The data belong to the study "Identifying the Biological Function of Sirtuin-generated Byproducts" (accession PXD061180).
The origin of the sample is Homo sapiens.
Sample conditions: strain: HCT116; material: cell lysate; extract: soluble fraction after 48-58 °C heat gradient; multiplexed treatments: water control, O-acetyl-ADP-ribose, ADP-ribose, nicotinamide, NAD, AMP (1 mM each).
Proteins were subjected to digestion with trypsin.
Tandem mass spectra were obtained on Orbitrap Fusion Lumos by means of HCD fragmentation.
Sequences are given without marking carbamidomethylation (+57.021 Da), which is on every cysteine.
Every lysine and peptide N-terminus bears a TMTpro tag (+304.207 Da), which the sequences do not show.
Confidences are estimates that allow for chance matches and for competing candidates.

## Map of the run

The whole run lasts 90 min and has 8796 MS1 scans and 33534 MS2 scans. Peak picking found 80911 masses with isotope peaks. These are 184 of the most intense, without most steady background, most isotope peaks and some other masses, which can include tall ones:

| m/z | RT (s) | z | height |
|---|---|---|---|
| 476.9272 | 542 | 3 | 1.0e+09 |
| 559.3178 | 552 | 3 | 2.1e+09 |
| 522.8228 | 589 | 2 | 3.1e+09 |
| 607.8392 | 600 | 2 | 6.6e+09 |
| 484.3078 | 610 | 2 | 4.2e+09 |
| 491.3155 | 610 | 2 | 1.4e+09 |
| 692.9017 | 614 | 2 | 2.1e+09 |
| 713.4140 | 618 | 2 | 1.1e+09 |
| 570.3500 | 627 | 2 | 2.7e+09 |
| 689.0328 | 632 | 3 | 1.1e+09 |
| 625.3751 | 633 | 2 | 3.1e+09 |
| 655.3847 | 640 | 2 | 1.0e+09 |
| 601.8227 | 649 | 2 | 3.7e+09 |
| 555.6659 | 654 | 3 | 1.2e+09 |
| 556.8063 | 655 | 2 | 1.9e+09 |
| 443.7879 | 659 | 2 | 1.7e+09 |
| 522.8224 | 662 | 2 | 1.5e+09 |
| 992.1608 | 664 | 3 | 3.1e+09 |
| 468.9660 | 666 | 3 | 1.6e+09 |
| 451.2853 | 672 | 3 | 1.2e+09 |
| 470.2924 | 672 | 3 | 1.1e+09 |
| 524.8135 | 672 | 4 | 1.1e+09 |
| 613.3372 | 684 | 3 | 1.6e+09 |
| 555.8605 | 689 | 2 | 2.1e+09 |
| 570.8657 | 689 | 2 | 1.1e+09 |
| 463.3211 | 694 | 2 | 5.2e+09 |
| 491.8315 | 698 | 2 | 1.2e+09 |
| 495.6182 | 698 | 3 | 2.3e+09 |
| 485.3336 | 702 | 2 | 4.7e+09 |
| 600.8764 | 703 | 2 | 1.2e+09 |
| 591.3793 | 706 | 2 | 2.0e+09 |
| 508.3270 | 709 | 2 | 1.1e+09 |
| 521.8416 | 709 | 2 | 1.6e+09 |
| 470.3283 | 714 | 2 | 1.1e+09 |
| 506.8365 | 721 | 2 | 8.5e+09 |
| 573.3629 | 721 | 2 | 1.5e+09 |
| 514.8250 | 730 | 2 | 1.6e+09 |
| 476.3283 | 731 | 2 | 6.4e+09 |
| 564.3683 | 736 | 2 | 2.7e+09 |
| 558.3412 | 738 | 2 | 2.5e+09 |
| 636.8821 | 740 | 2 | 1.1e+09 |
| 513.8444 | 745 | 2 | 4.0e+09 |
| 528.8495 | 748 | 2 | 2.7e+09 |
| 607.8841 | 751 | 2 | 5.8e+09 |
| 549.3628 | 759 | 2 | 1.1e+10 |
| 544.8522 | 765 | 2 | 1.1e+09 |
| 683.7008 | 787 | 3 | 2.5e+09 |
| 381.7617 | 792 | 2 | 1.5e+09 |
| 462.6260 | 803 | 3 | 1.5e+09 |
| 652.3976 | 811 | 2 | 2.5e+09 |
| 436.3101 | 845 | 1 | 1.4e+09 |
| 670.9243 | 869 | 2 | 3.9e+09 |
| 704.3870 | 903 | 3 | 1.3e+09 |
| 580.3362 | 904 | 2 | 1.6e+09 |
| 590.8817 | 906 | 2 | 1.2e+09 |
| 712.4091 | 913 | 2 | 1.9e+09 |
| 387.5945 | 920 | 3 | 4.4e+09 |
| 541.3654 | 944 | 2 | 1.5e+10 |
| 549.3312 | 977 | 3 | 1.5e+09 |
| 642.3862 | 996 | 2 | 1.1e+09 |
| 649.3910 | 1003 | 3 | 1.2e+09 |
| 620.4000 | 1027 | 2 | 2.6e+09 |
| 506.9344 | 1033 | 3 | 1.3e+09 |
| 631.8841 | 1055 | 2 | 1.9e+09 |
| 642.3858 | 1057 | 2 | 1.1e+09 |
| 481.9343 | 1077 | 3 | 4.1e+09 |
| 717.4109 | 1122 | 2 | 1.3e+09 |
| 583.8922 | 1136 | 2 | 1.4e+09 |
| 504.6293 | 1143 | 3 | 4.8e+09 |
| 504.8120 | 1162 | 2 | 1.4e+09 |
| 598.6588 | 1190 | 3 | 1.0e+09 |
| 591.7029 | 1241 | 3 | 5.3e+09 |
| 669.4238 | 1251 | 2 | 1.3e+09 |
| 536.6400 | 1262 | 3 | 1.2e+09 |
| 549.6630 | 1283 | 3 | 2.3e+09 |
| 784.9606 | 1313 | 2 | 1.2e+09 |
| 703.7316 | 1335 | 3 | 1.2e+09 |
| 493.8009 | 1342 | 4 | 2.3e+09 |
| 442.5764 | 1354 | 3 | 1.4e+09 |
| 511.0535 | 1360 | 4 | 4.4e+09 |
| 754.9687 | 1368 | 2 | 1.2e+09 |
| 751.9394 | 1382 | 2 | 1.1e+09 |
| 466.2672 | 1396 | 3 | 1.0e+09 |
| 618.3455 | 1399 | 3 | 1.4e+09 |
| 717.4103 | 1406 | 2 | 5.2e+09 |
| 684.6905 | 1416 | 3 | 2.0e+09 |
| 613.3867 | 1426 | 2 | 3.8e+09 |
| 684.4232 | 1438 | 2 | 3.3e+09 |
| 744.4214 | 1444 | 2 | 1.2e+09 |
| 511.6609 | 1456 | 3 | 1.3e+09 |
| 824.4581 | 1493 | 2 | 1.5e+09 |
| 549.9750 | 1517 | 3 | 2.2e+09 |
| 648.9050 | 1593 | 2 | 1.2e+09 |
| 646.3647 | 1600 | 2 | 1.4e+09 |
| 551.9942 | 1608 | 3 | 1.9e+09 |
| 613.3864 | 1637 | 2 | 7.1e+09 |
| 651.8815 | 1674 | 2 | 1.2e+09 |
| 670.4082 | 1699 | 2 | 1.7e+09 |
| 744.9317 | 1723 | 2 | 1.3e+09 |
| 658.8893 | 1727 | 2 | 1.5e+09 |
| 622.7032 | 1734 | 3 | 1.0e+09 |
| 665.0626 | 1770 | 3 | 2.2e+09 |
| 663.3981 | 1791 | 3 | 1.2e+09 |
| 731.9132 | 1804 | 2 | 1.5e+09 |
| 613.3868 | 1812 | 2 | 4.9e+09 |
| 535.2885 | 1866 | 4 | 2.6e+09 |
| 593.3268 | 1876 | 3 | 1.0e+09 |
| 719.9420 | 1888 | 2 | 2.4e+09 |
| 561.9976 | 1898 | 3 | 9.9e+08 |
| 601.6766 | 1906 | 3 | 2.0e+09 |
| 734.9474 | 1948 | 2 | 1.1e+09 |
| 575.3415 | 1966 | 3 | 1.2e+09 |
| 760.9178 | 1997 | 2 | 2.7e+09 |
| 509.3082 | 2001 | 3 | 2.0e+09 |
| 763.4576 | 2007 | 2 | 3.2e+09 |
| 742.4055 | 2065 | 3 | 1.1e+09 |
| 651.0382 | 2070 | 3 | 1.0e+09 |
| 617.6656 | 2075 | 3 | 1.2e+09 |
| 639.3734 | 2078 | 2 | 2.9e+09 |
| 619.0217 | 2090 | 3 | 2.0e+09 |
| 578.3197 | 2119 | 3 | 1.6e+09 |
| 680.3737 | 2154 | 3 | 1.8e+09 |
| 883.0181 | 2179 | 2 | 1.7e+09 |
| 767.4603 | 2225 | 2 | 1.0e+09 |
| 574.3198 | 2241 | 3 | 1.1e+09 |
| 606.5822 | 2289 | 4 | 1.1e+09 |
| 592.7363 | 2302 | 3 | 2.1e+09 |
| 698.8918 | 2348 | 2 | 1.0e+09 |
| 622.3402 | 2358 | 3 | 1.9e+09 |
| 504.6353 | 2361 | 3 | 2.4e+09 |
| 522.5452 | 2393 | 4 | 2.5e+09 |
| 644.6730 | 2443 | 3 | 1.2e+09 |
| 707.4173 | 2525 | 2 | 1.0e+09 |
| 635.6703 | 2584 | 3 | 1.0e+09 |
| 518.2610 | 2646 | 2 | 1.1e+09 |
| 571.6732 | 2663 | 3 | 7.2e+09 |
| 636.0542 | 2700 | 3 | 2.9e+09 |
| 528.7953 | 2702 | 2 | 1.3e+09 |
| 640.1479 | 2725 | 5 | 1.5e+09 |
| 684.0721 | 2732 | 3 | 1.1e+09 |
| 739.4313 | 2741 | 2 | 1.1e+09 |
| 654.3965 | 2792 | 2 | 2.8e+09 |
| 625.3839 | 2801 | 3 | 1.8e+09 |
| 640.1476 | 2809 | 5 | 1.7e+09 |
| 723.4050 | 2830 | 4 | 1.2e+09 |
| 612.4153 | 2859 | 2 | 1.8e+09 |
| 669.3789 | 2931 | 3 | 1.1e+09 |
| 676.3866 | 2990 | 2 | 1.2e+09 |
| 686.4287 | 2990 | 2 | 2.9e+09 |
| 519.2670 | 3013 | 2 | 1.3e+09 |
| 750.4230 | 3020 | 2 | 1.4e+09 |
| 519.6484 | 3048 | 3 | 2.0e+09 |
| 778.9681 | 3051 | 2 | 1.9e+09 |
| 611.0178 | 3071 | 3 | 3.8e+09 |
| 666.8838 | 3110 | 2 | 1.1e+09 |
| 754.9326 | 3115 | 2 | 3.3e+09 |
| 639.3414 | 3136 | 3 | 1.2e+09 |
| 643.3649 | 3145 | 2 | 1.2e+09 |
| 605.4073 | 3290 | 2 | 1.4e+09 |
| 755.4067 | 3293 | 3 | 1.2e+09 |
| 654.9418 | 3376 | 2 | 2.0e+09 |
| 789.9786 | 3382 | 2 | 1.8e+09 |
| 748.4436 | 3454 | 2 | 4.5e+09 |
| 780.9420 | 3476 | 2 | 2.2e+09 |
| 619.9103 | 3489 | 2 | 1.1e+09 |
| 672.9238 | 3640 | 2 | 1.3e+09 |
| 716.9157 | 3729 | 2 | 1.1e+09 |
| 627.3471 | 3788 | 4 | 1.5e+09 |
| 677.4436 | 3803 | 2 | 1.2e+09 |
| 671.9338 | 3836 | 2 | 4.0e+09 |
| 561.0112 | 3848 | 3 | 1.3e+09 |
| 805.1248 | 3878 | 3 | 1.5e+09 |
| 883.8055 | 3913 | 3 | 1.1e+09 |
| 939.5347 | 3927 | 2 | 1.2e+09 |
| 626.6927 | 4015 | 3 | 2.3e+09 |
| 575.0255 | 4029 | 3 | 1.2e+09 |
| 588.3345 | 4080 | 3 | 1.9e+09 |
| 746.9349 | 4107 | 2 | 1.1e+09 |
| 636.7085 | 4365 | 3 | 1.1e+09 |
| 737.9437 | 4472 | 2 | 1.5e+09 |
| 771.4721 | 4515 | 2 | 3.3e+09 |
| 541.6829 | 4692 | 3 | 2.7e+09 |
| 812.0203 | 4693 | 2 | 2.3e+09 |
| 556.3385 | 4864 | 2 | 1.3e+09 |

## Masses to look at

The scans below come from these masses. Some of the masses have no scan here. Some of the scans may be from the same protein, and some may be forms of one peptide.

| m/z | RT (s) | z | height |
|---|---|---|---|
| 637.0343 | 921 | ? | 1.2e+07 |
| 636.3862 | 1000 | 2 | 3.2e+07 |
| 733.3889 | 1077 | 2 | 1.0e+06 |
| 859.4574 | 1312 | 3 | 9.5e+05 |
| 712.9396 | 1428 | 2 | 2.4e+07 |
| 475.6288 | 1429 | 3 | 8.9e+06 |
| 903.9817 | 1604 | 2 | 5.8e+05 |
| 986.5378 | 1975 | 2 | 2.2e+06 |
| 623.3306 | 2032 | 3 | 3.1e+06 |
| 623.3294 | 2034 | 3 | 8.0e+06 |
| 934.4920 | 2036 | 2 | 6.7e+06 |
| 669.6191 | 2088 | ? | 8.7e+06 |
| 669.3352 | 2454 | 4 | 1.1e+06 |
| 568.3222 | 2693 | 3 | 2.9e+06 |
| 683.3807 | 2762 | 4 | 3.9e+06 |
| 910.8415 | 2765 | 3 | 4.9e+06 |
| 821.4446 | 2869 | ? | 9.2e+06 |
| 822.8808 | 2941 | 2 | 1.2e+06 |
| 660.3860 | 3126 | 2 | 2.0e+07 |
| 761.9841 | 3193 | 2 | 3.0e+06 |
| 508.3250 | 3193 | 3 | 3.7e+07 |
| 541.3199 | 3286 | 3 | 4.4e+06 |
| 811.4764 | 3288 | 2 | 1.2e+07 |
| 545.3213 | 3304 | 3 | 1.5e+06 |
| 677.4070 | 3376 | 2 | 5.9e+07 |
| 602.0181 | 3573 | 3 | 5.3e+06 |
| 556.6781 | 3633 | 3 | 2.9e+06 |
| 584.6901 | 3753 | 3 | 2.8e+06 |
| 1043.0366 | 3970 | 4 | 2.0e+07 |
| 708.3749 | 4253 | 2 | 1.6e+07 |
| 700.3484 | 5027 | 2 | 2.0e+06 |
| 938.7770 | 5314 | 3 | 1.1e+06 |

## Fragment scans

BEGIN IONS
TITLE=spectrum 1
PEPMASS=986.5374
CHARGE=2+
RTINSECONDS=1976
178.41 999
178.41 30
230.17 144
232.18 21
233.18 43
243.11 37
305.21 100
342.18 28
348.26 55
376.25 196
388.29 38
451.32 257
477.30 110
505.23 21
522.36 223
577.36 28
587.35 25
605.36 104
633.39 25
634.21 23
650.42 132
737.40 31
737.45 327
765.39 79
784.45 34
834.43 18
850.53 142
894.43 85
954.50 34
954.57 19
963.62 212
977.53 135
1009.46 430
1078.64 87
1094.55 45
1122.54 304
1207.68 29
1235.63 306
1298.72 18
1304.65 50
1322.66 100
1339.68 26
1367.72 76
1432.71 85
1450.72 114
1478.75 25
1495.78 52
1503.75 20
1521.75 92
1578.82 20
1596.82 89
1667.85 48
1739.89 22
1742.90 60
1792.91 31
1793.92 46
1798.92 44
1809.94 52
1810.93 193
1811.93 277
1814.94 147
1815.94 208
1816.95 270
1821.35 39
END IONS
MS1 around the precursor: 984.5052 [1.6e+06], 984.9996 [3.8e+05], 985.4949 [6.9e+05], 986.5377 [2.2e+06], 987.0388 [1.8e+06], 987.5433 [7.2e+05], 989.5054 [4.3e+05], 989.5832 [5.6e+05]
Rank 1: ATQCEDLLSQAK
ID confidence: 0.99
Ion assignments: 1009.46 -> b6; 737.45 -> y4; 1235.63 -> b8; 1122.54 -> b7; 451.32 -> y1; 522.36 -> y2; 963.62 -> y6; 376.25 -> b1; 850.53 -> y5; 977.53 -> p-18^2; 650.42 -> y3; 1450.72 -> b10; 477.30 -> b2; 605.36 -> b3; 1322.66 -> b9; 305.21 -> tag ion; 1521.75 -> b11; 1596.82 -> y11; 1078.64 -> y7; 1432.71 -> b10-18; 894.43 -> b5; 765.39 -> b4; 1367.72 -> y9; 348.26 -> a1; 1495.78 -> y10; 1304.65 -> b9-18; 1094.55 -> a7; 737.40 -> a4; 1207.68 -> y8; 577.36 -> a3; 1478.75 -> y10-17; 633.39 -> y3-17; 587.35 -> b3-18; 1578.82 -> y11-18; 1503.75 -> b11-18

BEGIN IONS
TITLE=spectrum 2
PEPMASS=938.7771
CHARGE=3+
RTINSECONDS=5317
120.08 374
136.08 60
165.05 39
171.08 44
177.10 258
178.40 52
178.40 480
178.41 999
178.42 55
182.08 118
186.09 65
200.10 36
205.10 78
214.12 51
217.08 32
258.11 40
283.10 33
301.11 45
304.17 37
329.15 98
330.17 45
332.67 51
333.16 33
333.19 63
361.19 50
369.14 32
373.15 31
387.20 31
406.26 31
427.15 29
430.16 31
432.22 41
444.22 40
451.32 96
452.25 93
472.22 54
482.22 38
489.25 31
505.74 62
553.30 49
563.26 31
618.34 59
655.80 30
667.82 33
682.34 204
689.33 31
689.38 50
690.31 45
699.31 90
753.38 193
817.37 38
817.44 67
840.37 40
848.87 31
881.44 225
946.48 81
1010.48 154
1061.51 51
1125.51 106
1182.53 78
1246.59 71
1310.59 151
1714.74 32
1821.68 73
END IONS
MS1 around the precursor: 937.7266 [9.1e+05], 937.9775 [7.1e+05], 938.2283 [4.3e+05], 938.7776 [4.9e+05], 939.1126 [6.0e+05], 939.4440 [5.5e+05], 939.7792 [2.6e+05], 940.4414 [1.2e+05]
Rank 1: M(ox)TEAQEDGQSTSELIGQFGVGFY
ID confidence: 0.99
Ion assignments: 120.08 -> F immonium; 881.44 -> b5; 682.34 -> b3; 753.38 -> b4; 1010.48 -> b6; 1310.59 -> b9; 182.08 -> y1; 1125.51 -> b7; 329.15 -> y2; 452.25 -> b1; 946.48 -> b6-64; 1182.53 -> b8; 1246.59 -> b9-64; 817.44 -> b5-64; 136.08 -> Y immonium; 618.34 -> b3-64; 1061.51 -> b7-64; 214.12 -> int(GVG); 361.19 -> int(FGVG); 689.38 -> b4-64; 553.30 -> b2; 330.17 -> int(SEL); 301.11 -> int(DGQ); 304.17 -> int(FGV); 333.16 -> int(GQF); 1714.74 -> b13; 689.33 -> y6; 430.16 -> int(QEDG)

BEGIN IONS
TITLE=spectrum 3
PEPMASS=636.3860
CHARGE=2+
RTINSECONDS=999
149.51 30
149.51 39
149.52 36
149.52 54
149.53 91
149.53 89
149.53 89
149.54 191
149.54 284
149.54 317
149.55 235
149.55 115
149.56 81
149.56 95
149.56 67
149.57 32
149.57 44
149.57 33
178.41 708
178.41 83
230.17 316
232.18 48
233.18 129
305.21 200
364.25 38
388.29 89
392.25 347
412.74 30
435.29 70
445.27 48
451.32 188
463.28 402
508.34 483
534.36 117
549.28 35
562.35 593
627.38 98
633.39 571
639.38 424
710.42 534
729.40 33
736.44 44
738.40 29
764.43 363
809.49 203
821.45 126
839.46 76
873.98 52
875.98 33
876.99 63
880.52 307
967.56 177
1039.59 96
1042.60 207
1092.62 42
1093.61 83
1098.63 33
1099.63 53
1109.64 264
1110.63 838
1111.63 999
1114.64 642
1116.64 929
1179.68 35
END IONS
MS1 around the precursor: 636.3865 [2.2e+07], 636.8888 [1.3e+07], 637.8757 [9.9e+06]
Rank 1: SAVAMGK
ID confidence: 0.99
Ion assignments: 562.35 -> b3; 633.39 -> b4; 710.42 -> y4; 508.34 -> y2; 639.38 -> y3; 463.28 -> b2; 764.43 -> b5; 392.25 -> b1; 880.52 -> y6; 809.49 -> y5; 305.21 -> tag ion; 451.32 -> y1; 821.45 -> b6; 534.36 -> a3; 627.38 -> p-18^2; 435.29 -> a2; 445.27 -> b2-18; 736.44 -> a5; 364.25 -> a1

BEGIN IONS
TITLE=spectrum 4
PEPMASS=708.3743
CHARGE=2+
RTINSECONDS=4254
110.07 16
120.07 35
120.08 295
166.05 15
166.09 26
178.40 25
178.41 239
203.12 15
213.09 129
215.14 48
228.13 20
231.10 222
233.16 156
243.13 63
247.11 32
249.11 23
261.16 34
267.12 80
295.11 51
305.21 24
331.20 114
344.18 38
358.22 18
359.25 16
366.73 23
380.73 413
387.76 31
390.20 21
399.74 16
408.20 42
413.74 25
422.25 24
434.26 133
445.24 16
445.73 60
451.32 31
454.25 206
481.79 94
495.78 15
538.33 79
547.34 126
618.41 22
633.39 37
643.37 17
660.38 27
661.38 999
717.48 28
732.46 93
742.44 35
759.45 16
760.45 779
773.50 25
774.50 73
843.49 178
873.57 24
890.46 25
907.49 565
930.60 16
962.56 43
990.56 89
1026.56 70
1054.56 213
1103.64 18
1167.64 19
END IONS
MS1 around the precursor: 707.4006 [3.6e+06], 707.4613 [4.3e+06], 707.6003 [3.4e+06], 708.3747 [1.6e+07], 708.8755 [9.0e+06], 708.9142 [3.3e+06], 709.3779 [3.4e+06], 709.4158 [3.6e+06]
Rank 1: ELNVM(ox)FIET
ID confidence: 0.99
Ion assignments: 661.38 -> b3; 760.45 -> b4; 907.49 -> b5; 120.08 -> F immonium; 231.10 -> y2-18; 1054.56 -> b6; 843.49 -> b5-64; 233.16 -> int(FI-28); 434.26 -> b1; 547.34 -> b2; 732.46 -> a4; 990.56 -> b6-64; 267.12 -> int(M(ox)F-28); 1026.56 -> a6; 243.13 -> int(IE); 295.11 -> int(M(ox)F); 215.14 -> int(IE-28); 408.20 -> int(M(ox)FI); 344.18 -> y3-18; 633.39 -> a3; 120.07 -> y1; 742.44 -> b4-18; 261.16 -> int(FI); 247.11 -> int(VM(ox)); 890.46 -> b5-17; 305.21 -> tag ion; 249.11 -> y2; 390.20 -> int(FIE); 228.13 -> int(LN); 1167.64 -> b7; 1103.64 -> b7-64; 643.37 -> b3-18

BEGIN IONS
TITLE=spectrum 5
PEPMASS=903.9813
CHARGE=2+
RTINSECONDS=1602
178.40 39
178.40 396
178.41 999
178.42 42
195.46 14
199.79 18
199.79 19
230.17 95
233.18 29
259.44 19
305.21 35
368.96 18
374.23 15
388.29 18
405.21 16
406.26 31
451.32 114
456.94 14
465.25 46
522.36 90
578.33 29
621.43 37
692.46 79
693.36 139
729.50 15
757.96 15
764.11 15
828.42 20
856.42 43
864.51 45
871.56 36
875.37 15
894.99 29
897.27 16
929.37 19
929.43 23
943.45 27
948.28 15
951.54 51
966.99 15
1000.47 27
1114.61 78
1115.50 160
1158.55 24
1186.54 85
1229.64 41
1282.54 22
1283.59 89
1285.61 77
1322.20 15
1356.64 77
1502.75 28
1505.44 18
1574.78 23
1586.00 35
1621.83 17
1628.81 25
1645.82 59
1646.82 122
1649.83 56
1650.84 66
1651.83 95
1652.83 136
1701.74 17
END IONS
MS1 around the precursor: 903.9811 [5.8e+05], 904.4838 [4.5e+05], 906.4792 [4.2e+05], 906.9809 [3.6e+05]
Rank 1: CLDYSGDAVAK
ID confidence: 0.99
Ion assignments: 1115.50 -> b7; 693.36 -> b3; 451.32 -> y1; 522.36 -> y2; 1186.54 -> b8; 692.46 -> y4; 1114.61 -> y8; 1356.64 -> b10; 1285.61 -> b9; 951.54 -> y7; 465.25 -> b1; 864.51 -> y6; 856.42 -> b4; 1229.64 -> y9; 621.43 -> y3; 305.21 -> tag ion; 578.33 -> b2; 943.45 -> b5; 1000.47 -> b6; 1158.55 -> a8; 828.42 -> a4

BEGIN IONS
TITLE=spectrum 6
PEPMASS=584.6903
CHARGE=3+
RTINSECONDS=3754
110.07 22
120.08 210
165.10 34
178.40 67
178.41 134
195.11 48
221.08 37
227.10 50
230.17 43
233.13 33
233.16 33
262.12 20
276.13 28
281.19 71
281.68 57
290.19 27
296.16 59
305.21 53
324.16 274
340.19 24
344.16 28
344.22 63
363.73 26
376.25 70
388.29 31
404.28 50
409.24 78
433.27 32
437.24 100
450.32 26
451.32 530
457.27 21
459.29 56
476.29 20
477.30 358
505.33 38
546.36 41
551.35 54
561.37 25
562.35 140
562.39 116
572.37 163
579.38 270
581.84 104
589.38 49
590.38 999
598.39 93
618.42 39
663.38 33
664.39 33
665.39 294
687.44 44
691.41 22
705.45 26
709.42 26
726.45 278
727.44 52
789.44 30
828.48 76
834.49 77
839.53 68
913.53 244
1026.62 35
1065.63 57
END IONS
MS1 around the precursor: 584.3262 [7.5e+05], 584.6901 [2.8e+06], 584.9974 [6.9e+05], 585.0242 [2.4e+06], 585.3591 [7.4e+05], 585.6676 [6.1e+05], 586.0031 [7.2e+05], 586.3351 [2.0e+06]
Rank 1: ATIPPEIFQK
ID confidence: 0.99
Ion assignments: 590.38 -> b3; 451.32 -> y1; 477.30 -> b2; 726.45 -> y3; 324.16 -> int(PPE); 579.38 -> y2; 913.53 -> b6; 120.08 -> F immonium; 572.37 -> b3-18; 562.35 -> y2-17; 562.39 -> a3; 581.84 -> y7^2; 437.24 -> int(IPPE); 409.24 -> int(TIPP); 376.25 -> b1; 839.53 -> y4; 1065.63 -> y6; 281.68 -> y2-17^2; 459.29 -> b2-18; 305.21 -> tag ion; 227.10 -> int(PE); 195.11 -> int(PP); 687.44 -> b4; 1026.62 -> b7; 276.13 -> int(FQ); 290.19 -> y2^2; 363.73 -> y3^2; 709.42 -> y3-17; 561.37 -> y2-18; 340.19 -> int(PEI)

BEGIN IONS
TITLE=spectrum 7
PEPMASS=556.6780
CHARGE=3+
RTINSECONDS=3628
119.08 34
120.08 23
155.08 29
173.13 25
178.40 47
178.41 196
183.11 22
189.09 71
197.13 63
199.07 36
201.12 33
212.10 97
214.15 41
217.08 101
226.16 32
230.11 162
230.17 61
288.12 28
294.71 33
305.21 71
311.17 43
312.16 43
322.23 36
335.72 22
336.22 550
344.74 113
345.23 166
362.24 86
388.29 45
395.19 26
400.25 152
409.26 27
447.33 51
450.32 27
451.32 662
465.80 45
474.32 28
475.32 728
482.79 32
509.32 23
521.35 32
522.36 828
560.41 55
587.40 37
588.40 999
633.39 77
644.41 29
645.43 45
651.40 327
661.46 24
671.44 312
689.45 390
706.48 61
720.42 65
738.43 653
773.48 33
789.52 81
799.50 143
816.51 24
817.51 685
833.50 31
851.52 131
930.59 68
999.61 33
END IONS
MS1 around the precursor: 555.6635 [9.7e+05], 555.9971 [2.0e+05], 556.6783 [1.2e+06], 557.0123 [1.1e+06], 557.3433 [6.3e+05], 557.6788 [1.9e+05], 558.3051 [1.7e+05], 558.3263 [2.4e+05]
Rank 1: GLLTQLSEAK
ID confidence: 0.99
Ion assignments: 588.40 -> b3; 522.36 -> y2; 475.32 -> b2; 817.51 -> b5; 451.32 -> y1; 738.43 -> y4; 689.45 -> b4; 651.40 -> y3; 671.44 -> b4-18; 230.11 -> int(TQ); 799.50 -> b5-18; 851.52 -> y5; 217.08 -> int(SE); 212.10 -> int(TQ-18); 362.24 -> b1; 789.52 -> a5; 633.39 -> y3-18; 305.21 -> tag ion; 189.09 -> int(SE-28); 930.59 -> b6; 720.42 -> y4-18; 560.41 -> a3; 447.33 -> a2; 199.07 -> int(SE-18); 201.12 -> int(LS); 999.61 -> b7-18; 226.16 -> y1^2; 833.50 -> y5-18; 288.12 -> int(SEA); 173.13 -> int(LS-28); 661.46 -> a4; 183.11 -> int(LS-18)

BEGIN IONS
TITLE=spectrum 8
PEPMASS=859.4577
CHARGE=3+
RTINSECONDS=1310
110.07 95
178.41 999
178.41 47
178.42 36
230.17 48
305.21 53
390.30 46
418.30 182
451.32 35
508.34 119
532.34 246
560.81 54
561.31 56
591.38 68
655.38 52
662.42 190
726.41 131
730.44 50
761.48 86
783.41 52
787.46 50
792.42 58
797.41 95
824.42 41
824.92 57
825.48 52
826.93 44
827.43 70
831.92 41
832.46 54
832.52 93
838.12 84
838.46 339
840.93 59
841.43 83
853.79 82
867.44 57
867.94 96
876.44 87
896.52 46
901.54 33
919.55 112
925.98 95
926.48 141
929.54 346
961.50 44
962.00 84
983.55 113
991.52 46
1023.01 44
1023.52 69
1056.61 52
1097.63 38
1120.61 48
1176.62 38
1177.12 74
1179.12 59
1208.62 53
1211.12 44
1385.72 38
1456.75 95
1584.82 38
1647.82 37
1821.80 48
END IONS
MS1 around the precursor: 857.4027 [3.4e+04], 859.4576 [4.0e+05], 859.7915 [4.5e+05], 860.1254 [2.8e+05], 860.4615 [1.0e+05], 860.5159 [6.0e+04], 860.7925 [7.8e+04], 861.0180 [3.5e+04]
Rank 1: LNPTGAAPAGCAAHSAVAM(ox)GK
ID confidence: 0.99
Ion assignments: 929.54 -> b7; 532.34 -> b2; 662.42 -> y4-64; 418.30 -> b1; 926.48 -> b17^2 iso1; 726.41 -> y4; 508.34 -> y2; 983.55 -> y7; 919.55 -> y7-64; 867.94 -> b16-18^2 iso1; 797.41 -> b14^2; 925.98 -> b17^2; 110.07 -> H immonium; 1456.75 -> b13; 832.52 -> y6-64; 876.44 -> b16^2; 761.48 -> y5-64; 838.12 -> p-64^3; 962.00 -> b18^2 iso1; 841.43 -> b15^2 iso1; 853.79 -> p-17^3; 1023.52 -> y19^2 iso1; 591.38 -> y3-64; 840.93 -> b15^2; 792.42 -> y14-64^2; 824.92 -> y14^2 iso1; 867.44 -> b16-18^2; 561.31 -> y8^2 iso1; 560.81 -> y8^2; 305.21 -> tag ion; 825.48 -> y5; 1056.61 -> y8-64; 655.38 -> y3; 787.46 -> b5; 730.44 -> b4; 1120.61 -> y8; 390.30 -> a1; 896.52 -> y6; 1023.01 -> y19^2; 961.50 -> b18^2; 824.42 -> y14^2; 831.92 -> b15-18^2; 1385.72 -> b12; 1097.63 -> b9; 1647.82 -> y14; 451.32 -> y1; 901.54 -> a7

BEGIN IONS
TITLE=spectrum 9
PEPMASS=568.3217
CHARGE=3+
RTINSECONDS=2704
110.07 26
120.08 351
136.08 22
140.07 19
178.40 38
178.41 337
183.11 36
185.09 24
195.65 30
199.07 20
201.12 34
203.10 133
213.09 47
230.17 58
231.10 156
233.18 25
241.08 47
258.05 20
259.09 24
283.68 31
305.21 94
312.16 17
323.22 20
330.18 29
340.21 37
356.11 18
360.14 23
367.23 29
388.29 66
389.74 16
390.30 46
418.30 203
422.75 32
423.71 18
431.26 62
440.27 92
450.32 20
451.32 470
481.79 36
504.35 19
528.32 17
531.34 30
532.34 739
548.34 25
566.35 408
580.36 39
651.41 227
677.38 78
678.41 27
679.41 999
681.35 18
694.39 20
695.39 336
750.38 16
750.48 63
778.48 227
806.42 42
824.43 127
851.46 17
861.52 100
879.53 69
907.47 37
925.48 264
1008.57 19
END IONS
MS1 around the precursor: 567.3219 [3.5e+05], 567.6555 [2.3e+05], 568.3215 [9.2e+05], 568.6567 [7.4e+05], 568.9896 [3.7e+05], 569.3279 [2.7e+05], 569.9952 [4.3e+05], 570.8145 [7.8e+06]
Rank 1: INFVTEEDK
ID confidence: 0.99
Ion assignments: 679.41 -> b3; 532.34 -> b2; 451.32 -> y1; 566.35 -> y2; 120.08 -> F immonium; 695.39 -> y3; 925.48 -> y5; 778.48 -> b4; 651.41 -> a3; 418.30 -> b1; 231.10 -> int(TE); 203.10 -> int(TE-28); 824.43 -> y4; 861.52 -> b5-18; 305.21 -> tag ion; 677.38 -> y3-18; 879.53 -> b5; 750.48 -> a4; 241.08 -> int(EE-18); 213.09 -> int(TE-18); 390.30 -> a1; 806.42 -> y4-18; 907.47 -> y5-18; 183.11 -> int(VT-18); 201.12 -> int(VT); 283.68 -> y2^2; 548.34 -> y2-18; 259.09 -> int(EE); 360.14 -> int(TEE); 1008.57 -> b6; 504.35 -> a2

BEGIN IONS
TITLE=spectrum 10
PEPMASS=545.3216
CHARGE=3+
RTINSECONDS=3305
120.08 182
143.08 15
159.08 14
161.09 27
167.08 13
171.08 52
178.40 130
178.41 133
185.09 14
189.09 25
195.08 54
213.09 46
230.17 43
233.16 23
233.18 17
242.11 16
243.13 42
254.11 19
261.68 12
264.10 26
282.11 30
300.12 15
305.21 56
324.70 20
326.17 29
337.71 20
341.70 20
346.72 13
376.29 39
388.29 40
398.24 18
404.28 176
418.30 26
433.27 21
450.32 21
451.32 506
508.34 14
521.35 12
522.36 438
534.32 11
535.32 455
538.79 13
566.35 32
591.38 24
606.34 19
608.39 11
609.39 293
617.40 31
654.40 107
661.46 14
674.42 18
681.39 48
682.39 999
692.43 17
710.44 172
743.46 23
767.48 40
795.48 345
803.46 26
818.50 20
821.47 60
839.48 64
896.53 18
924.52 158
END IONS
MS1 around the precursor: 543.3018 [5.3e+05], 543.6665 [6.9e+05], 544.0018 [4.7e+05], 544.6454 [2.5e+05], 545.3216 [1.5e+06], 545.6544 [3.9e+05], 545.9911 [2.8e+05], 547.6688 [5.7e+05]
Rank 1: VMFIETSAK
ID confidence: 0.99
Ion assignments: 682.39 -> b3; 451.32 -> y1; 535.32 -> b2; 522.36 -> y2; 795.48 -> b4; 609.39 -> y3; 120.08 -> F immonium; 404.28 -> b1; 710.44 -> y4; 924.52 -> b5; 654.40 -> a3; 839.48 -> y5; 821.47 -> y5-18; 305.21 -> tag ion; 171.08 -> int(TS-18); 243.13 -> int(IE); 767.48 -> a4; 376.29 -> a1; 161.09 -> int(TS-28); 189.09 -> int(TS); 591.38 -> y3-18; 896.53 -> a5; 692.43 -> y4-18; 159.08 -> int(SA); 346.72 -> y4-18^2; 261.68 -> y2^2

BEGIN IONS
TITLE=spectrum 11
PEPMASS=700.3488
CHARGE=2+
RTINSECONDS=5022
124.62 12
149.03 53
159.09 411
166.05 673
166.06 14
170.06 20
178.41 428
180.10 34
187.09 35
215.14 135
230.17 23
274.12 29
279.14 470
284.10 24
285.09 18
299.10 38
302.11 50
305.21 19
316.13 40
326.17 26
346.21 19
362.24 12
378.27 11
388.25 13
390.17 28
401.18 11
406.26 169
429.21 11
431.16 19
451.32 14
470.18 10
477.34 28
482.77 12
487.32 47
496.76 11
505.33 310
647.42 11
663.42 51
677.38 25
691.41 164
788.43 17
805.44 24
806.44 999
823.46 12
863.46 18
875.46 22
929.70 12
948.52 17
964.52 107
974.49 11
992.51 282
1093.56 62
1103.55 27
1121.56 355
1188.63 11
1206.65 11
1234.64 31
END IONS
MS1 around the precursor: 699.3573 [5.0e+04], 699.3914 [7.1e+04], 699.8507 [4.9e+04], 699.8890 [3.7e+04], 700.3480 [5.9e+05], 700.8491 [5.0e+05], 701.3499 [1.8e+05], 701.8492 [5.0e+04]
Rank 1: TVWDWELM(ox)
ID confidence: 0.99
Ion assignments: 806.44 -> b4; 166.05 -> y1; 279.14 -> y2; 159.09 -> W immonium; 1121.56 -> b6; 505.33 -> b2; 992.51 -> b5; 406.26 -> b1; 691.41 -> b3; 215.14 -> y2-64; 964.52 -> a5; 1093.56 -> a6; 663.42 -> a3; 302.11 -> int(WD); 487.32 -> b2-18; 316.13 -> int(WE); 1234.64 -> b7; 274.12 -> int(WD-28); 477.34 -> a2; 390.17 -> y3-18; 1103.55 -> b6-18; 431.16 -> int(DWE); 305.21 -> tag ion; 788.43 -> b4-18; 378.27 -> a1; 429.21 -> int(WEL); 401.18 -> int(VWD); 1206.65 -> a7

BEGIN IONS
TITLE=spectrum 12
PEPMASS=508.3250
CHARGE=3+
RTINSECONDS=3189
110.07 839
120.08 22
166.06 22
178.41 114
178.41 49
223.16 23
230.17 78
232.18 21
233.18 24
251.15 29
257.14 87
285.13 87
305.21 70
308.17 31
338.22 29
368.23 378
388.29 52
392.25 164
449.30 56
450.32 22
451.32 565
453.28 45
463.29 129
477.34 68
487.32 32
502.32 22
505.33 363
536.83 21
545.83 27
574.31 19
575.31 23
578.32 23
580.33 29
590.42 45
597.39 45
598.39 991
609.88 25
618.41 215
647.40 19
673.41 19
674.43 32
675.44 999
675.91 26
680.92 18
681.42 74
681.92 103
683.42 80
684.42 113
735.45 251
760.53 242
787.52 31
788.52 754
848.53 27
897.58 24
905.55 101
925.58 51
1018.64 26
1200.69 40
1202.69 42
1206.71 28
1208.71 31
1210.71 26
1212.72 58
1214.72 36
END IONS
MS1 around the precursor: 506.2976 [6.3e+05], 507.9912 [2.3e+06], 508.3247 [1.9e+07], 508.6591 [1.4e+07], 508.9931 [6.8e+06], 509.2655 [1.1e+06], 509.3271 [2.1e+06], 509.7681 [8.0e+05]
Rank 1: SLIGLHFK
ID confidence: 0.99
Ion assignments: 675.44 -> b4; 598.39 -> y2; 110.07 -> H immonium; 788.52 -> b5; 451.32 -> y1; 368.23 -> y3^2; 505.33 -> b2; 735.45 -> y3; 760.53 -> a5; 618.41 -> b3; 392.25 -> b1; 463.29 -> b6^2; 905.55 -> y5; 285.13 -> int(HF); 257.14 -> int(HF-28); 305.21 -> tag ion; 477.34 -> a2; 925.58 -> b6; 453.28 -> y5^2; 590.42 -> a3; 487.32 -> b2-18; 308.17 -> int(GLH); 251.15 -> int(LH); 848.53 -> y4; 1018.64 -> y6; 897.58 -> a6; 223.16 -> int(LH-28); 120.08 -> F immonium; 502.32 -> p-18^3; 536.83 -> b7^2

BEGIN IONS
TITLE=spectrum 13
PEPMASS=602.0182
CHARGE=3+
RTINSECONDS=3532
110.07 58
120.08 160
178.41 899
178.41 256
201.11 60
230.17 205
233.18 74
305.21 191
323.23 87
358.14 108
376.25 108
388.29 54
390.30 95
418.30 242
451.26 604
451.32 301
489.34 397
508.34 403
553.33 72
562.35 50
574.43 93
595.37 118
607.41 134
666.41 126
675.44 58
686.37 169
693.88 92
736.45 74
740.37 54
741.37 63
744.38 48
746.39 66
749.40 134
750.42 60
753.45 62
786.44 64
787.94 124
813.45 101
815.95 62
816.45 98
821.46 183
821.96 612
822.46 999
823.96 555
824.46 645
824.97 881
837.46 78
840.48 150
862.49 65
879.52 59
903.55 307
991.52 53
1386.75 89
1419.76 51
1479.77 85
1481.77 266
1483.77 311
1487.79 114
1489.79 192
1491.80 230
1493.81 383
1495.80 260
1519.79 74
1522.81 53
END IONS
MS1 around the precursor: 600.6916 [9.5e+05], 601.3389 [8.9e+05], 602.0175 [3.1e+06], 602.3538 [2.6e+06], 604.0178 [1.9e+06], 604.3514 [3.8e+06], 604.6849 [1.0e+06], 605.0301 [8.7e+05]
Rank 1: IGSLIDVNQSK and a sodium ion in place of a proton (+21.982 Da), position not fixed by the fragments
ID confidence: 0.30
Not ruled out: something else (prob. 0.70)
Ion assignments: 451.32 -> y1; 418.30 -> b1; 305.21 -> tag ion; 666.41 -> y3; 390.30 -> a1; 693.88 -> y10^2; 1386.75 -> y10; 879.52 -> y5; 675.44 -> b4; 562.35 -> b3

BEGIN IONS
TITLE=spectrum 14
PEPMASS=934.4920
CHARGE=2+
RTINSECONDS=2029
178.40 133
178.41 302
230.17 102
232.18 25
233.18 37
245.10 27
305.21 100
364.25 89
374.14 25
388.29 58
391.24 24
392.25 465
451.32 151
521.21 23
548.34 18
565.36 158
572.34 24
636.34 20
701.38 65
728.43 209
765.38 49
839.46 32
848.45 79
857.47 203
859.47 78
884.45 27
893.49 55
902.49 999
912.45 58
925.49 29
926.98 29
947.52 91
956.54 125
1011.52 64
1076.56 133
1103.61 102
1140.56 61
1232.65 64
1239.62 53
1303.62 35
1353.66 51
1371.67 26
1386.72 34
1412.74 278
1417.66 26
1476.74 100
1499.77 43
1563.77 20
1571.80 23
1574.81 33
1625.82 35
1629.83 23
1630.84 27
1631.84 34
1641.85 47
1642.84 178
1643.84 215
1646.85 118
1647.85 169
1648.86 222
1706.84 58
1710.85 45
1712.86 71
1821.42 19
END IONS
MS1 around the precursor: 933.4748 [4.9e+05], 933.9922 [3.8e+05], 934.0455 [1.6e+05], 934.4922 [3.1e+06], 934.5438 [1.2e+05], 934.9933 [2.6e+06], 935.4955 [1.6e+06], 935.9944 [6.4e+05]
Rank 1: SPM(ox)EFVEYNK
ID confidence: 0.99
Ion assignments: 902.49 -> p-64^2; 392.25 -> b1; 1412.74 -> y9-64; 728.43 -> y3; 857.47 -> y4; 565.36 -> y2; 451.32 -> y1; 1076.56 -> b7-64; 956.54 -> y5; 1103.61 -> y6; 305.21 -> tag ion; 1476.74 -> y9; 947.52 -> b6-64; 364.25 -> a1; 848.45 -> b5-64; 701.38 -> b4-64; 1232.65 -> y7; 1011.52 -> b6; 1140.56 -> b7; 912.45 -> b5; 1239.62 -> b8-64; 1353.66 -> b9-64; 765.38 -> b4; 1303.62 -> b8; 839.46 -> y4-18; 925.49 -> p-18^2; 884.45 -> a5; 1417.66 -> b9; 374.14 -> int(PM(ox)E); 572.34 -> b3-64; 521.21 -> int(PM(ox)EF); 636.34 -> b3; 548.34 -> y2-17

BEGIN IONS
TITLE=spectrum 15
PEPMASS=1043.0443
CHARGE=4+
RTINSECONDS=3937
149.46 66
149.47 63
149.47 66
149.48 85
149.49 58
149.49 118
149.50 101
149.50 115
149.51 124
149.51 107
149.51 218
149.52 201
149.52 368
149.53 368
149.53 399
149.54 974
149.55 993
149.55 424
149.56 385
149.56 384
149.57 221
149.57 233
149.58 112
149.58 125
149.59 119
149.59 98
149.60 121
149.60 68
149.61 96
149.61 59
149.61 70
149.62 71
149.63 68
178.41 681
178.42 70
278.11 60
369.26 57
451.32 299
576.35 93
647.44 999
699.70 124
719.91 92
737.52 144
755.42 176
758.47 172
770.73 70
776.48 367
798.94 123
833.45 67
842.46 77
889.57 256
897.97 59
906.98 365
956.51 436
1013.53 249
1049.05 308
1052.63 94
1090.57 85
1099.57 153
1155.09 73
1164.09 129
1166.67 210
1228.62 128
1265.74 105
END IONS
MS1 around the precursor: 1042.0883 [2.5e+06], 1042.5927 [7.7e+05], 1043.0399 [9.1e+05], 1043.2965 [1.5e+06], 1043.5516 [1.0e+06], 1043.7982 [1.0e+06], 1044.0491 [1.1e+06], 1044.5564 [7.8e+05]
Rank 1: KPTTDEGTASSEVNATEEM(ox)STLVNYIEPVK
ID confidence: 0.99
Ion assignments: 647.44 -> y3; 956.51 -> b13^2; 776.48 -> y4; 906.98 -> b12^2; 1049.05 -> b15^2; 451.32 -> y1; 889.57 -> y5; 1013.53 -> b14^2; 1166.67 -> y7; 755.42 -> b9^2; 758.47 -> y4-18; 1099.57 -> b16^2; 737.52 -> b1; 1164.09 -> b17^2; 1228.62 -> b18^2; 798.94 -> b10^2; 1265.74 -> y8; 1052.63 -> y6; 576.35 -> b5^2; 719.91 -> b8^2; 1090.57 -> b16-18^2; 842.46 -> b11^2; 1155.09 -> b17-18^2; 833.45 -> b11-18^2; 897.97 -> b12-18^2; 369.26 -> b1^2

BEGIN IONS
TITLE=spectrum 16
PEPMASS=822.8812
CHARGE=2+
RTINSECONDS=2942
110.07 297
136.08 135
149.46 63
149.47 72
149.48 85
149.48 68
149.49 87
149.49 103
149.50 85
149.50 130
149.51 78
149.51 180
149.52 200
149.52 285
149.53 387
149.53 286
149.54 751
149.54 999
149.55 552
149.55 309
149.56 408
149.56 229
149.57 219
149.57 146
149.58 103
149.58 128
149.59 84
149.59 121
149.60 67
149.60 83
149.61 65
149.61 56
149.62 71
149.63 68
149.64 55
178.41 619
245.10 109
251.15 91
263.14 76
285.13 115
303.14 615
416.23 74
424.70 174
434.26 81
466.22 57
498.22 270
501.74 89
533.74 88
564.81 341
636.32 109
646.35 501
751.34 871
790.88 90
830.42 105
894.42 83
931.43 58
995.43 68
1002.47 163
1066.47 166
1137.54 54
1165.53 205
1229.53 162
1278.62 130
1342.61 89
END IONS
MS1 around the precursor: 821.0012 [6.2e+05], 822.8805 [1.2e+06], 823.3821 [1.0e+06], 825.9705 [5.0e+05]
Rank 1: ESDDPM(ox)AYIHF
ID confidence: 0.99
Ion assignments: 751.34 -> b4; 303.14 -> y2; 110.07 -> H immonium; 1165.53 -> b8-64; 1066.47 -> b7; 1002.47 -> b7-64; 1229.53 -> b8; 136.08 -> Y immonium; 1278.62 -> b9-64; 285.13 -> y2-18; 636.32 -> b3; 830.42 -> y7-64; 790.88 -> p-64^2; 1342.61 -> b9; 894.42 -> y7; 434.26 -> b1; 416.23 -> y3; 995.43 -> b6; 931.43 -> b6-64

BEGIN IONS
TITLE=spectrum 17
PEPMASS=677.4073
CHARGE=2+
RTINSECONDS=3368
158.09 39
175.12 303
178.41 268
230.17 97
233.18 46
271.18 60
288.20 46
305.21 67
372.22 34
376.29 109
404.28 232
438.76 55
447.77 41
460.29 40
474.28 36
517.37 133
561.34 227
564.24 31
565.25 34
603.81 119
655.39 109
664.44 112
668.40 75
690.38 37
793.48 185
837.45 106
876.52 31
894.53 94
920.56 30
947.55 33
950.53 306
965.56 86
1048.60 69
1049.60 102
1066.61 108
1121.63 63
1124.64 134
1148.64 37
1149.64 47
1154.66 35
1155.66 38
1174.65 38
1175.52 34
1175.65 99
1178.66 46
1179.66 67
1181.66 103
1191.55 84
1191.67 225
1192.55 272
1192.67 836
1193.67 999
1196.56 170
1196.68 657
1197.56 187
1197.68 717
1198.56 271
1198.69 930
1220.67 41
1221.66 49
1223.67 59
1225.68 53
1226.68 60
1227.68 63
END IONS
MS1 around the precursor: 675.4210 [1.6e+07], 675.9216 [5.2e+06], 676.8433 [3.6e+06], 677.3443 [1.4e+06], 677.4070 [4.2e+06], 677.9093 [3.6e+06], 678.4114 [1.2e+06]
Rank 1: VLFETATLR
ID confidence: 0.99
Ion assignments: 950.53 -> y8; 175.12 -> y1; 404.28 -> b1; 561.34 -> y5; 793.48 -> b4; 517.37 -> b2; 664.44 -> b3; 376.29 -> a1; 1066.61 -> b7; 837.45 -> y7; 894.53 -> b5; 965.56 -> b6; 668.40 -> p-18^2; 1048.60 -> b7-18; 305.21 -> tag ion; 271.18 -> y2-17; 288.20 -> y2; 460.29 -> y4; 158.09 -> y1-17; 690.38 -> y6; 372.22 -> y3-17; 947.55 -> b6-18; 876.52 -> b5-18

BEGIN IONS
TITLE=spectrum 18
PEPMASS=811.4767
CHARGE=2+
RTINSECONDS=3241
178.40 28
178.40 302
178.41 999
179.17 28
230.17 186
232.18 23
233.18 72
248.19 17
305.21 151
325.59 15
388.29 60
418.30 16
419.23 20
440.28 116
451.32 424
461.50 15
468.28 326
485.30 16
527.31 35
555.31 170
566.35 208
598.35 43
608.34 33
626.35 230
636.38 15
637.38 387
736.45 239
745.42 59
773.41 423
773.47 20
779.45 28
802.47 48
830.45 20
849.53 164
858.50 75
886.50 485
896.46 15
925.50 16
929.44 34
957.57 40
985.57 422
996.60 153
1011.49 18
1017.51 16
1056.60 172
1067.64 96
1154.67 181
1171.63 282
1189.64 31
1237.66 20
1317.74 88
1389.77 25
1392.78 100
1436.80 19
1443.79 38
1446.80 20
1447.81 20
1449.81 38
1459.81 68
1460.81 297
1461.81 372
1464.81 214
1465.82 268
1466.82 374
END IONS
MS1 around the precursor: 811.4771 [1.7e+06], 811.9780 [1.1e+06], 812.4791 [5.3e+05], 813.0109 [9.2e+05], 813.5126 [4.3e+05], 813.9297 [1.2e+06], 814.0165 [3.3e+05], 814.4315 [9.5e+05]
Rank 1: YSAFLVADK
ID confidence: 0.99
Ion assignments: 886.50 -> b5; 451.32 -> y1; 773.41 -> b4; 985.57 -> b6; 637.38 -> y3; 468.28 -> b1; 1171.63 -> b8; 736.45 -> y4; 626.35 -> b3; 566.35 -> y2; 1154.67 -> y8; 1056.60 -> b7; 555.31 -> b2; 849.53 -> y5; 996.60 -> y6; 305.21 -> tag ion; 440.28 -> a1; 1067.64 -> y7; 858.50 -> a5; 745.42 -> a4; 802.47 -> p-18^2; 598.35 -> a3; 957.57 -> a6; 527.31 -> a2; 608.34 -> b3-18; 419.23 -> int(SAFL)

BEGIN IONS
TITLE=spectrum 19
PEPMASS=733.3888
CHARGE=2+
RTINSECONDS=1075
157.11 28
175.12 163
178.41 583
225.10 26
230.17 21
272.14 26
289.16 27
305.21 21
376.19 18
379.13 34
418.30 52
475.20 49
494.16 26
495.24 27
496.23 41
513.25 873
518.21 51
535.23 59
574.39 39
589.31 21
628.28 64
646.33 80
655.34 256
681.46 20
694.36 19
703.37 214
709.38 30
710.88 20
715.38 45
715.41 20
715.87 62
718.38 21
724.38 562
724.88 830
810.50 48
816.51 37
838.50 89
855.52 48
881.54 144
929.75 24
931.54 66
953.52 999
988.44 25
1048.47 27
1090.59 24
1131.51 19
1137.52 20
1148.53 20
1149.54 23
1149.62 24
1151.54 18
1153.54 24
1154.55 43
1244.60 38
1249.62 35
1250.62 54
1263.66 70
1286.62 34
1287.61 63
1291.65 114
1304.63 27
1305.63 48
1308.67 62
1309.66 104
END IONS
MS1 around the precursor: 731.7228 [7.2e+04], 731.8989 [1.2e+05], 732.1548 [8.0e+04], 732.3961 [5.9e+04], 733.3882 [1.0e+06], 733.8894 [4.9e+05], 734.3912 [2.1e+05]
Rank 1: LGVIEDHSNR and a sodium ion in place of a proton (+21.982 Da), position not fixed by the fragments
ID confidence: 0.90
Ion assignments: 953.52 -> b6; 513.25 -> y4; 724.88 -> p-17^2; 724.38 -> p-18^2; 175.12 -> y1; 1291.65 -> b9; 838.50 -> b5; 646.33 -> b9^2; 1263.66 -> a9; 628.28 -> y5; 418.30 -> b1; 810.50 -> a5; 574.39 -> b3; 157.11 -> y1-18; 495.24 -> y4-18; 289.16 -> y2; 1048.47 -> y9; 272.14 -> y2-17; 225.10 -> int(HS); 1090.59 -> b7; 589.31 -> b8^2; 305.21 -> tag ion; 376.19 -> y3

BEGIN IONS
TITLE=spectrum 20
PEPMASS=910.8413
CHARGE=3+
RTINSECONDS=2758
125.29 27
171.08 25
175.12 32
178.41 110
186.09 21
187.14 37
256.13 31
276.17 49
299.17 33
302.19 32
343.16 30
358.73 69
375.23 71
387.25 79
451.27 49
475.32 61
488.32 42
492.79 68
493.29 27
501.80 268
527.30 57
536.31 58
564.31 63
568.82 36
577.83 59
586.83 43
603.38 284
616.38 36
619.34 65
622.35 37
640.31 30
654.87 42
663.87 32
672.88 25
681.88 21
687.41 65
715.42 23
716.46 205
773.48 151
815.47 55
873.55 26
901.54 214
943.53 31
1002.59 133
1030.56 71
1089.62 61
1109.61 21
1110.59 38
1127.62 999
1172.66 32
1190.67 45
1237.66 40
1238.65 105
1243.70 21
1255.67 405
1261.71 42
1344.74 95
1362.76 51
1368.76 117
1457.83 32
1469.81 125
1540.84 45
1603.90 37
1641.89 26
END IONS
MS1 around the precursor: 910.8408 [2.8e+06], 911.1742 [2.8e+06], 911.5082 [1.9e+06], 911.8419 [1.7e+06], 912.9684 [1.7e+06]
Rank 1: GLQLGQTSTATIQPSQQAQIVTR
ID confidence: 0.99
Ion assignments: 1127.62 -> y10; 1255.67 -> y11; 603.38 -> b3; 901.54 -> b6; 716.46 -> b4; 773.48 -> b5; 1002.59 -> b7; 1469.81 -> y13; 1368.76 -> y12; 1238.65 -> y11-17; 1344.74 -> b11-18; 375.23 -> y3; 1030.56 -> y9; 619.34 -> y11-18^2; 687.41 -> y6; 564.31 -> y10^2; 1089.62 -> b8; 475.32 -> b2; 815.47 -> y7; 1362.76 -> b11; 276.17 -> y2; 1190.67 -> b9; 1540.84 -> y14; 1261.71 -> b10; 488.32 -> y4; 1237.66 -> y11-18; 1110.59 -> y10-17; 1603.90 -> b13; 616.38 -> y5; 299.17 -> int(QLG); 1172.66 -> b9-18; 1457.83 -> b12-18; 175.12 -> y1; 943.53 -> y8; 640.31 -> int(PSQQAQ); 873.55 -> a6; 1641.89 -> y15; 1109.61 -> y10-18; 186.09 -> int(GQ); 1243.70 -> b10-18

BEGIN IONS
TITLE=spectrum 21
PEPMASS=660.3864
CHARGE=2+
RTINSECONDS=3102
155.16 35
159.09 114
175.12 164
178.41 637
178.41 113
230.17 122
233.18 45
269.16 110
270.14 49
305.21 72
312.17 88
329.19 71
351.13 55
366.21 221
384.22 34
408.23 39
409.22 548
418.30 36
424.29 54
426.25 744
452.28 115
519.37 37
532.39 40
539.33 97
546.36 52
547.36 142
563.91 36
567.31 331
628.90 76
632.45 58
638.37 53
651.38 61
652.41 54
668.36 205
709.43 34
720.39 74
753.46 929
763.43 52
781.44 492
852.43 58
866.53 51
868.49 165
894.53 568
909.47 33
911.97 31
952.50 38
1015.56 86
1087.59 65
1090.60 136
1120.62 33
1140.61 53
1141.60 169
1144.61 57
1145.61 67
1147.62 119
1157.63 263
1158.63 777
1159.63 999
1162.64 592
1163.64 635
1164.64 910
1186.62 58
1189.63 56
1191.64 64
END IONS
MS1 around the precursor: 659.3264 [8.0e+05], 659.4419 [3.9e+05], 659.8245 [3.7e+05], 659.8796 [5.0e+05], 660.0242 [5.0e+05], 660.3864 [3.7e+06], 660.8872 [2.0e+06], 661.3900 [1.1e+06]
Rank 1: FDTLLPPGR
ID confidence: 0.99
Ion assignments: 753.46 -> y7; 426.25 -> y4; 894.53 -> b5; 409.22 -> y4-17; 781.44 -> b4; 567.31 -> b2; 668.36 -> b3; 868.49 -> y8; 175.12 -> y1; 452.28 -> b1; 539.33 -> y5; 312.17 -> y3-17; 305.21 -> tag ion; 329.19 -> y3; 651.38 -> p-18^2; 652.41 -> y6; 424.29 -> a1; 763.43 -> b4-18; 866.53 -> a5; 408.23 -> y4-18

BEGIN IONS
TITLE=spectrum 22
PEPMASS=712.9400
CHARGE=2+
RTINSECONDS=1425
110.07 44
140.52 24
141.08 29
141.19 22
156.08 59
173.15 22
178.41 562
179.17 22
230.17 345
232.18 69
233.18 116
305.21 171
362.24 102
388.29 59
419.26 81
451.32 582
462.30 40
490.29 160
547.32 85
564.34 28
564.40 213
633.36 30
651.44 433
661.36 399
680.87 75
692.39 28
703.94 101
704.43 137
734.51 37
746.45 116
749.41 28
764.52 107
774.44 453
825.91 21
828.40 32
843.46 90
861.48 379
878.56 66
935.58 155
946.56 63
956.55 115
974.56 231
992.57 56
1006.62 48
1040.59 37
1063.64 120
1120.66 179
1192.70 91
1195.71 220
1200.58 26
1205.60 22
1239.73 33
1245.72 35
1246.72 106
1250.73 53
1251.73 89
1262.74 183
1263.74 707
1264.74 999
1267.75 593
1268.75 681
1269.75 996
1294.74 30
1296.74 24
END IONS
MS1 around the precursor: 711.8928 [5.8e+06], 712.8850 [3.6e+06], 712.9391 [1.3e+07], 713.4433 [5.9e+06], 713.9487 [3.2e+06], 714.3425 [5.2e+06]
Rank 1: GGAGNISLK
ID confidence: 0.99
Ion assignments: 451.32 -> y1; 774.44 -> b6; 651.44 -> y3; 661.36 -> b5; 861.48 -> b7; 974.56 -> b8; 564.40 -> y2; 305.21 -> tag ion; 490.29 -> b3; 935.58 -> y6; 704.43 -> p-17^2; 1063.64 -> y8; 746.45 -> a6; 956.55 -> b8-18; 764.52 -> y4; 362.24 -> b1; 703.94 -> p-18^2; 843.46 -> b7-18; 547.32 -> b4; 419.26 -> b2; 878.56 -> y5; 946.56 -> a8; 1006.62 -> y7; 462.30 -> a3; 633.36 -> a5

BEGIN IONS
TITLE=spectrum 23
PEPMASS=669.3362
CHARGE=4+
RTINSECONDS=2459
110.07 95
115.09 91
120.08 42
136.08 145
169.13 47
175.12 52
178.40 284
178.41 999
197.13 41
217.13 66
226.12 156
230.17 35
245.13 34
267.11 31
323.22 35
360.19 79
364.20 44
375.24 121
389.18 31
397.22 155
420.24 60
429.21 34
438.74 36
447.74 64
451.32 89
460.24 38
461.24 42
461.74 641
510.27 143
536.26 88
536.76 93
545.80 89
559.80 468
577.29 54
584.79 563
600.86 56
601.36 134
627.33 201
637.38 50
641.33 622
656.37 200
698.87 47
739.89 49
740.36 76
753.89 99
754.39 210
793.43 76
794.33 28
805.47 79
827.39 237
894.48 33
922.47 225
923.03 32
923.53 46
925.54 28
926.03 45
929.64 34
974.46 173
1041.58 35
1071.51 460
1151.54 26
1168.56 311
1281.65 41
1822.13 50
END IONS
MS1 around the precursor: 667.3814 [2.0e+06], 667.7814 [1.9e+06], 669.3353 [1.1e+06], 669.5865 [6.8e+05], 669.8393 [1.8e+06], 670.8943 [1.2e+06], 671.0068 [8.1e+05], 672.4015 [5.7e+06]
Rank 1: DVHHEPVYPQPPFSYSDLSR
ID confidence: 0.99
Ion assignments: 461.74 -> b5^2; 641.33 -> b8^2; 584.79 -> y10^2; 559.80 -> b7^2; 1071.51 -> y9; 1168.56 -> y10; 827.39 -> y7; 922.47 -> b5; 656.37 -> b3; 974.46 -> y8; 226.12 -> int(PQ); 397.22 -> b4^2; 136.08 -> Y immonium; 510.27 -> b6^2; 375.24 -> y3; 753.89 -> b10^2; 110.07 -> H immonium; 536.76 -> y9^2 iso1; 536.26 -> y9^2; 360.19 -> int(PVY); 740.36 -> y6; 793.43 -> b4; 217.13 -> int(PF-28); 420.24 -> b1; 577.29 -> y5; 175.12 -> y1; 169.13 -> int(PV-28); 120.08 -> F immonium; 1281.65 -> b8; 197.13 -> int(PV); 460.24 -> b9^3; 245.13 -> int(PF); 429.21 -> int(PPFS); 389.18 -> int(YPQ); 267.11 -> int(HE); 1151.54 -> y10-17

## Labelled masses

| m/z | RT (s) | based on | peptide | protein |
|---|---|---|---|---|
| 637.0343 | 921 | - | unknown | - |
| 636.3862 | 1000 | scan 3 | SAVAMGK | RABEPK |
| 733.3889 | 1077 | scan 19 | LGVIEDHSNR with a sodium ion in place of a proton (+21.982 Da); the site is not settled | HSP90B1 (or a close relative) |
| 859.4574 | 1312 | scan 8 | LNPTGAAPAGCAAHSAVAM(ox)GK | RABEPK |
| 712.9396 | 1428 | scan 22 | GGAGNISLK | POLA2 |
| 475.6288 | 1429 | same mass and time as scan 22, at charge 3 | GGAGNISLK | POLA2 |
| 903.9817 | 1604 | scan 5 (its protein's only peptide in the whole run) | CLDYSGDAVAK | CTBS (rests on one peptide) |
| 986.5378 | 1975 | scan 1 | ATQCEDLLSQAK | ASAP1 |
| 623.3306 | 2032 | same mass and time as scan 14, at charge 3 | SPM(ox)EFVEYNK | PLCB3 |
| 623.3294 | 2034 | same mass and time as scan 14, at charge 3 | SPM(ox)EFVEYNK | PLCB3 |
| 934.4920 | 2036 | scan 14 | SPM(ox)EFVEYNK | PLCB3 |
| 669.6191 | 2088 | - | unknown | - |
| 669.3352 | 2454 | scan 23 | DVHHEPVYPQPPFSYSDLSR | POLA2 |
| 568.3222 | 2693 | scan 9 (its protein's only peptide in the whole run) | INFVTEEDK | EIF4A2 (rests on one peptide) |
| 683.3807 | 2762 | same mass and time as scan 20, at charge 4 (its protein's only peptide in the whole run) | GLQLGQTSTATIQPSQQAQIVTR | TOX4 (rests on one peptide) |
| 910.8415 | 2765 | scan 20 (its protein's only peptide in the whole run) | GLQLGQTSTATIQPSQQAQIVTR | TOX4 (rests on one peptide) |
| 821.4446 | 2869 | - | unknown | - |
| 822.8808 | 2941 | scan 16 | ESDDPM(ox)AYIHF | HSP90B1 |
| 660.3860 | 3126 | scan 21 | FDTLLPPGR | RABEPK |
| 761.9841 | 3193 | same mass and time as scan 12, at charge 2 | SLIGLHFK | MAGOHB (or a close relative) |
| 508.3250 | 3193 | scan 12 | SLIGLHFK | MAGOHB (or a close relative) |
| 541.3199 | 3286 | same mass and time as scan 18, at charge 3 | YSAFLVADK | HSP90B1 |
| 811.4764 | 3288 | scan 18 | YSAFLVADK | HSP90B1 |
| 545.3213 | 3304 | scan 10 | VMFIETSAK | RAB6A (or a close relative) |
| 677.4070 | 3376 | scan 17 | VLFETATLR | HSP90B1 |
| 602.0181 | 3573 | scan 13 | IGSLIDVNQSK + a sodium ion in place of a proton (+21.982 Da) (site open) (only a guess) | MAGOHB (or a close relative), if the peptide is right |
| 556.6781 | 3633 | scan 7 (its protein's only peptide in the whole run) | GLLTQLSEAK | EVI5 (rests on one peptide) |
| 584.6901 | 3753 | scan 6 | ATIPPEIFQK | ASAP1 |
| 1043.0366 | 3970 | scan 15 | KPTTDEGTASSEVNATEEM(ox)STLVNYIEPVK | PLCB3 |
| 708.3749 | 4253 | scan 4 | ELNVM(ox)FIET | RAB6A |
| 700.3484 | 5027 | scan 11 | TVWDWELM(ox) | HSP90B1 |
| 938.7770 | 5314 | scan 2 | M(ox)TEAQEDGQSTSELIGQFGVGFY | HSP90B1 |

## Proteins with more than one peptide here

- Scans 1 and 6: 2 peptides of Arf-GAP with SH3 domain, ANK repeat and PH domain-containing protein 1 (ASAP1, Q9ULH1). These scans cover residues 682-693 and 914-923 of its 1129 residues.
- Scans 2, 11, 16, 17, 18 and 19: 6 peptides of Endoplasmin (HSP90B1, P14625). These scans cover residues 178-208, 329-336, 365-375, 494-503 and 716-724 of its 803 residues. 1 of the peptides could also come from a close relative.
- Scans 3, 8 and 21: 3 peptides of Rab9 effector protein with kelch motifs (RABEPK, Q7Z6M1). These scans cover residues 233-253 and 285-293 of its 372 residues.
- Scans 4 and 10: 2 peptides of Ras-related protein Rab-6A (RAB6A, P20340). These scans cover residues 147-158 of its 208 residues. 1 of the peptides could also come from a close relative.
- Scans 14 and 15: 2 peptides of 1-phosphatidylinositol 4,5-bisphosphate phosphodiesterase beta-3 (PLCB3, Q01970). These scans cover residues 572-601 and 632-641 of its 1234 residues.
- Scans 22 and 23: 2 peptides of DNA polymerase alpha subunit B (POLA2, Q14181). These scans cover residues 186-194 and 428-447 of its 598 residues.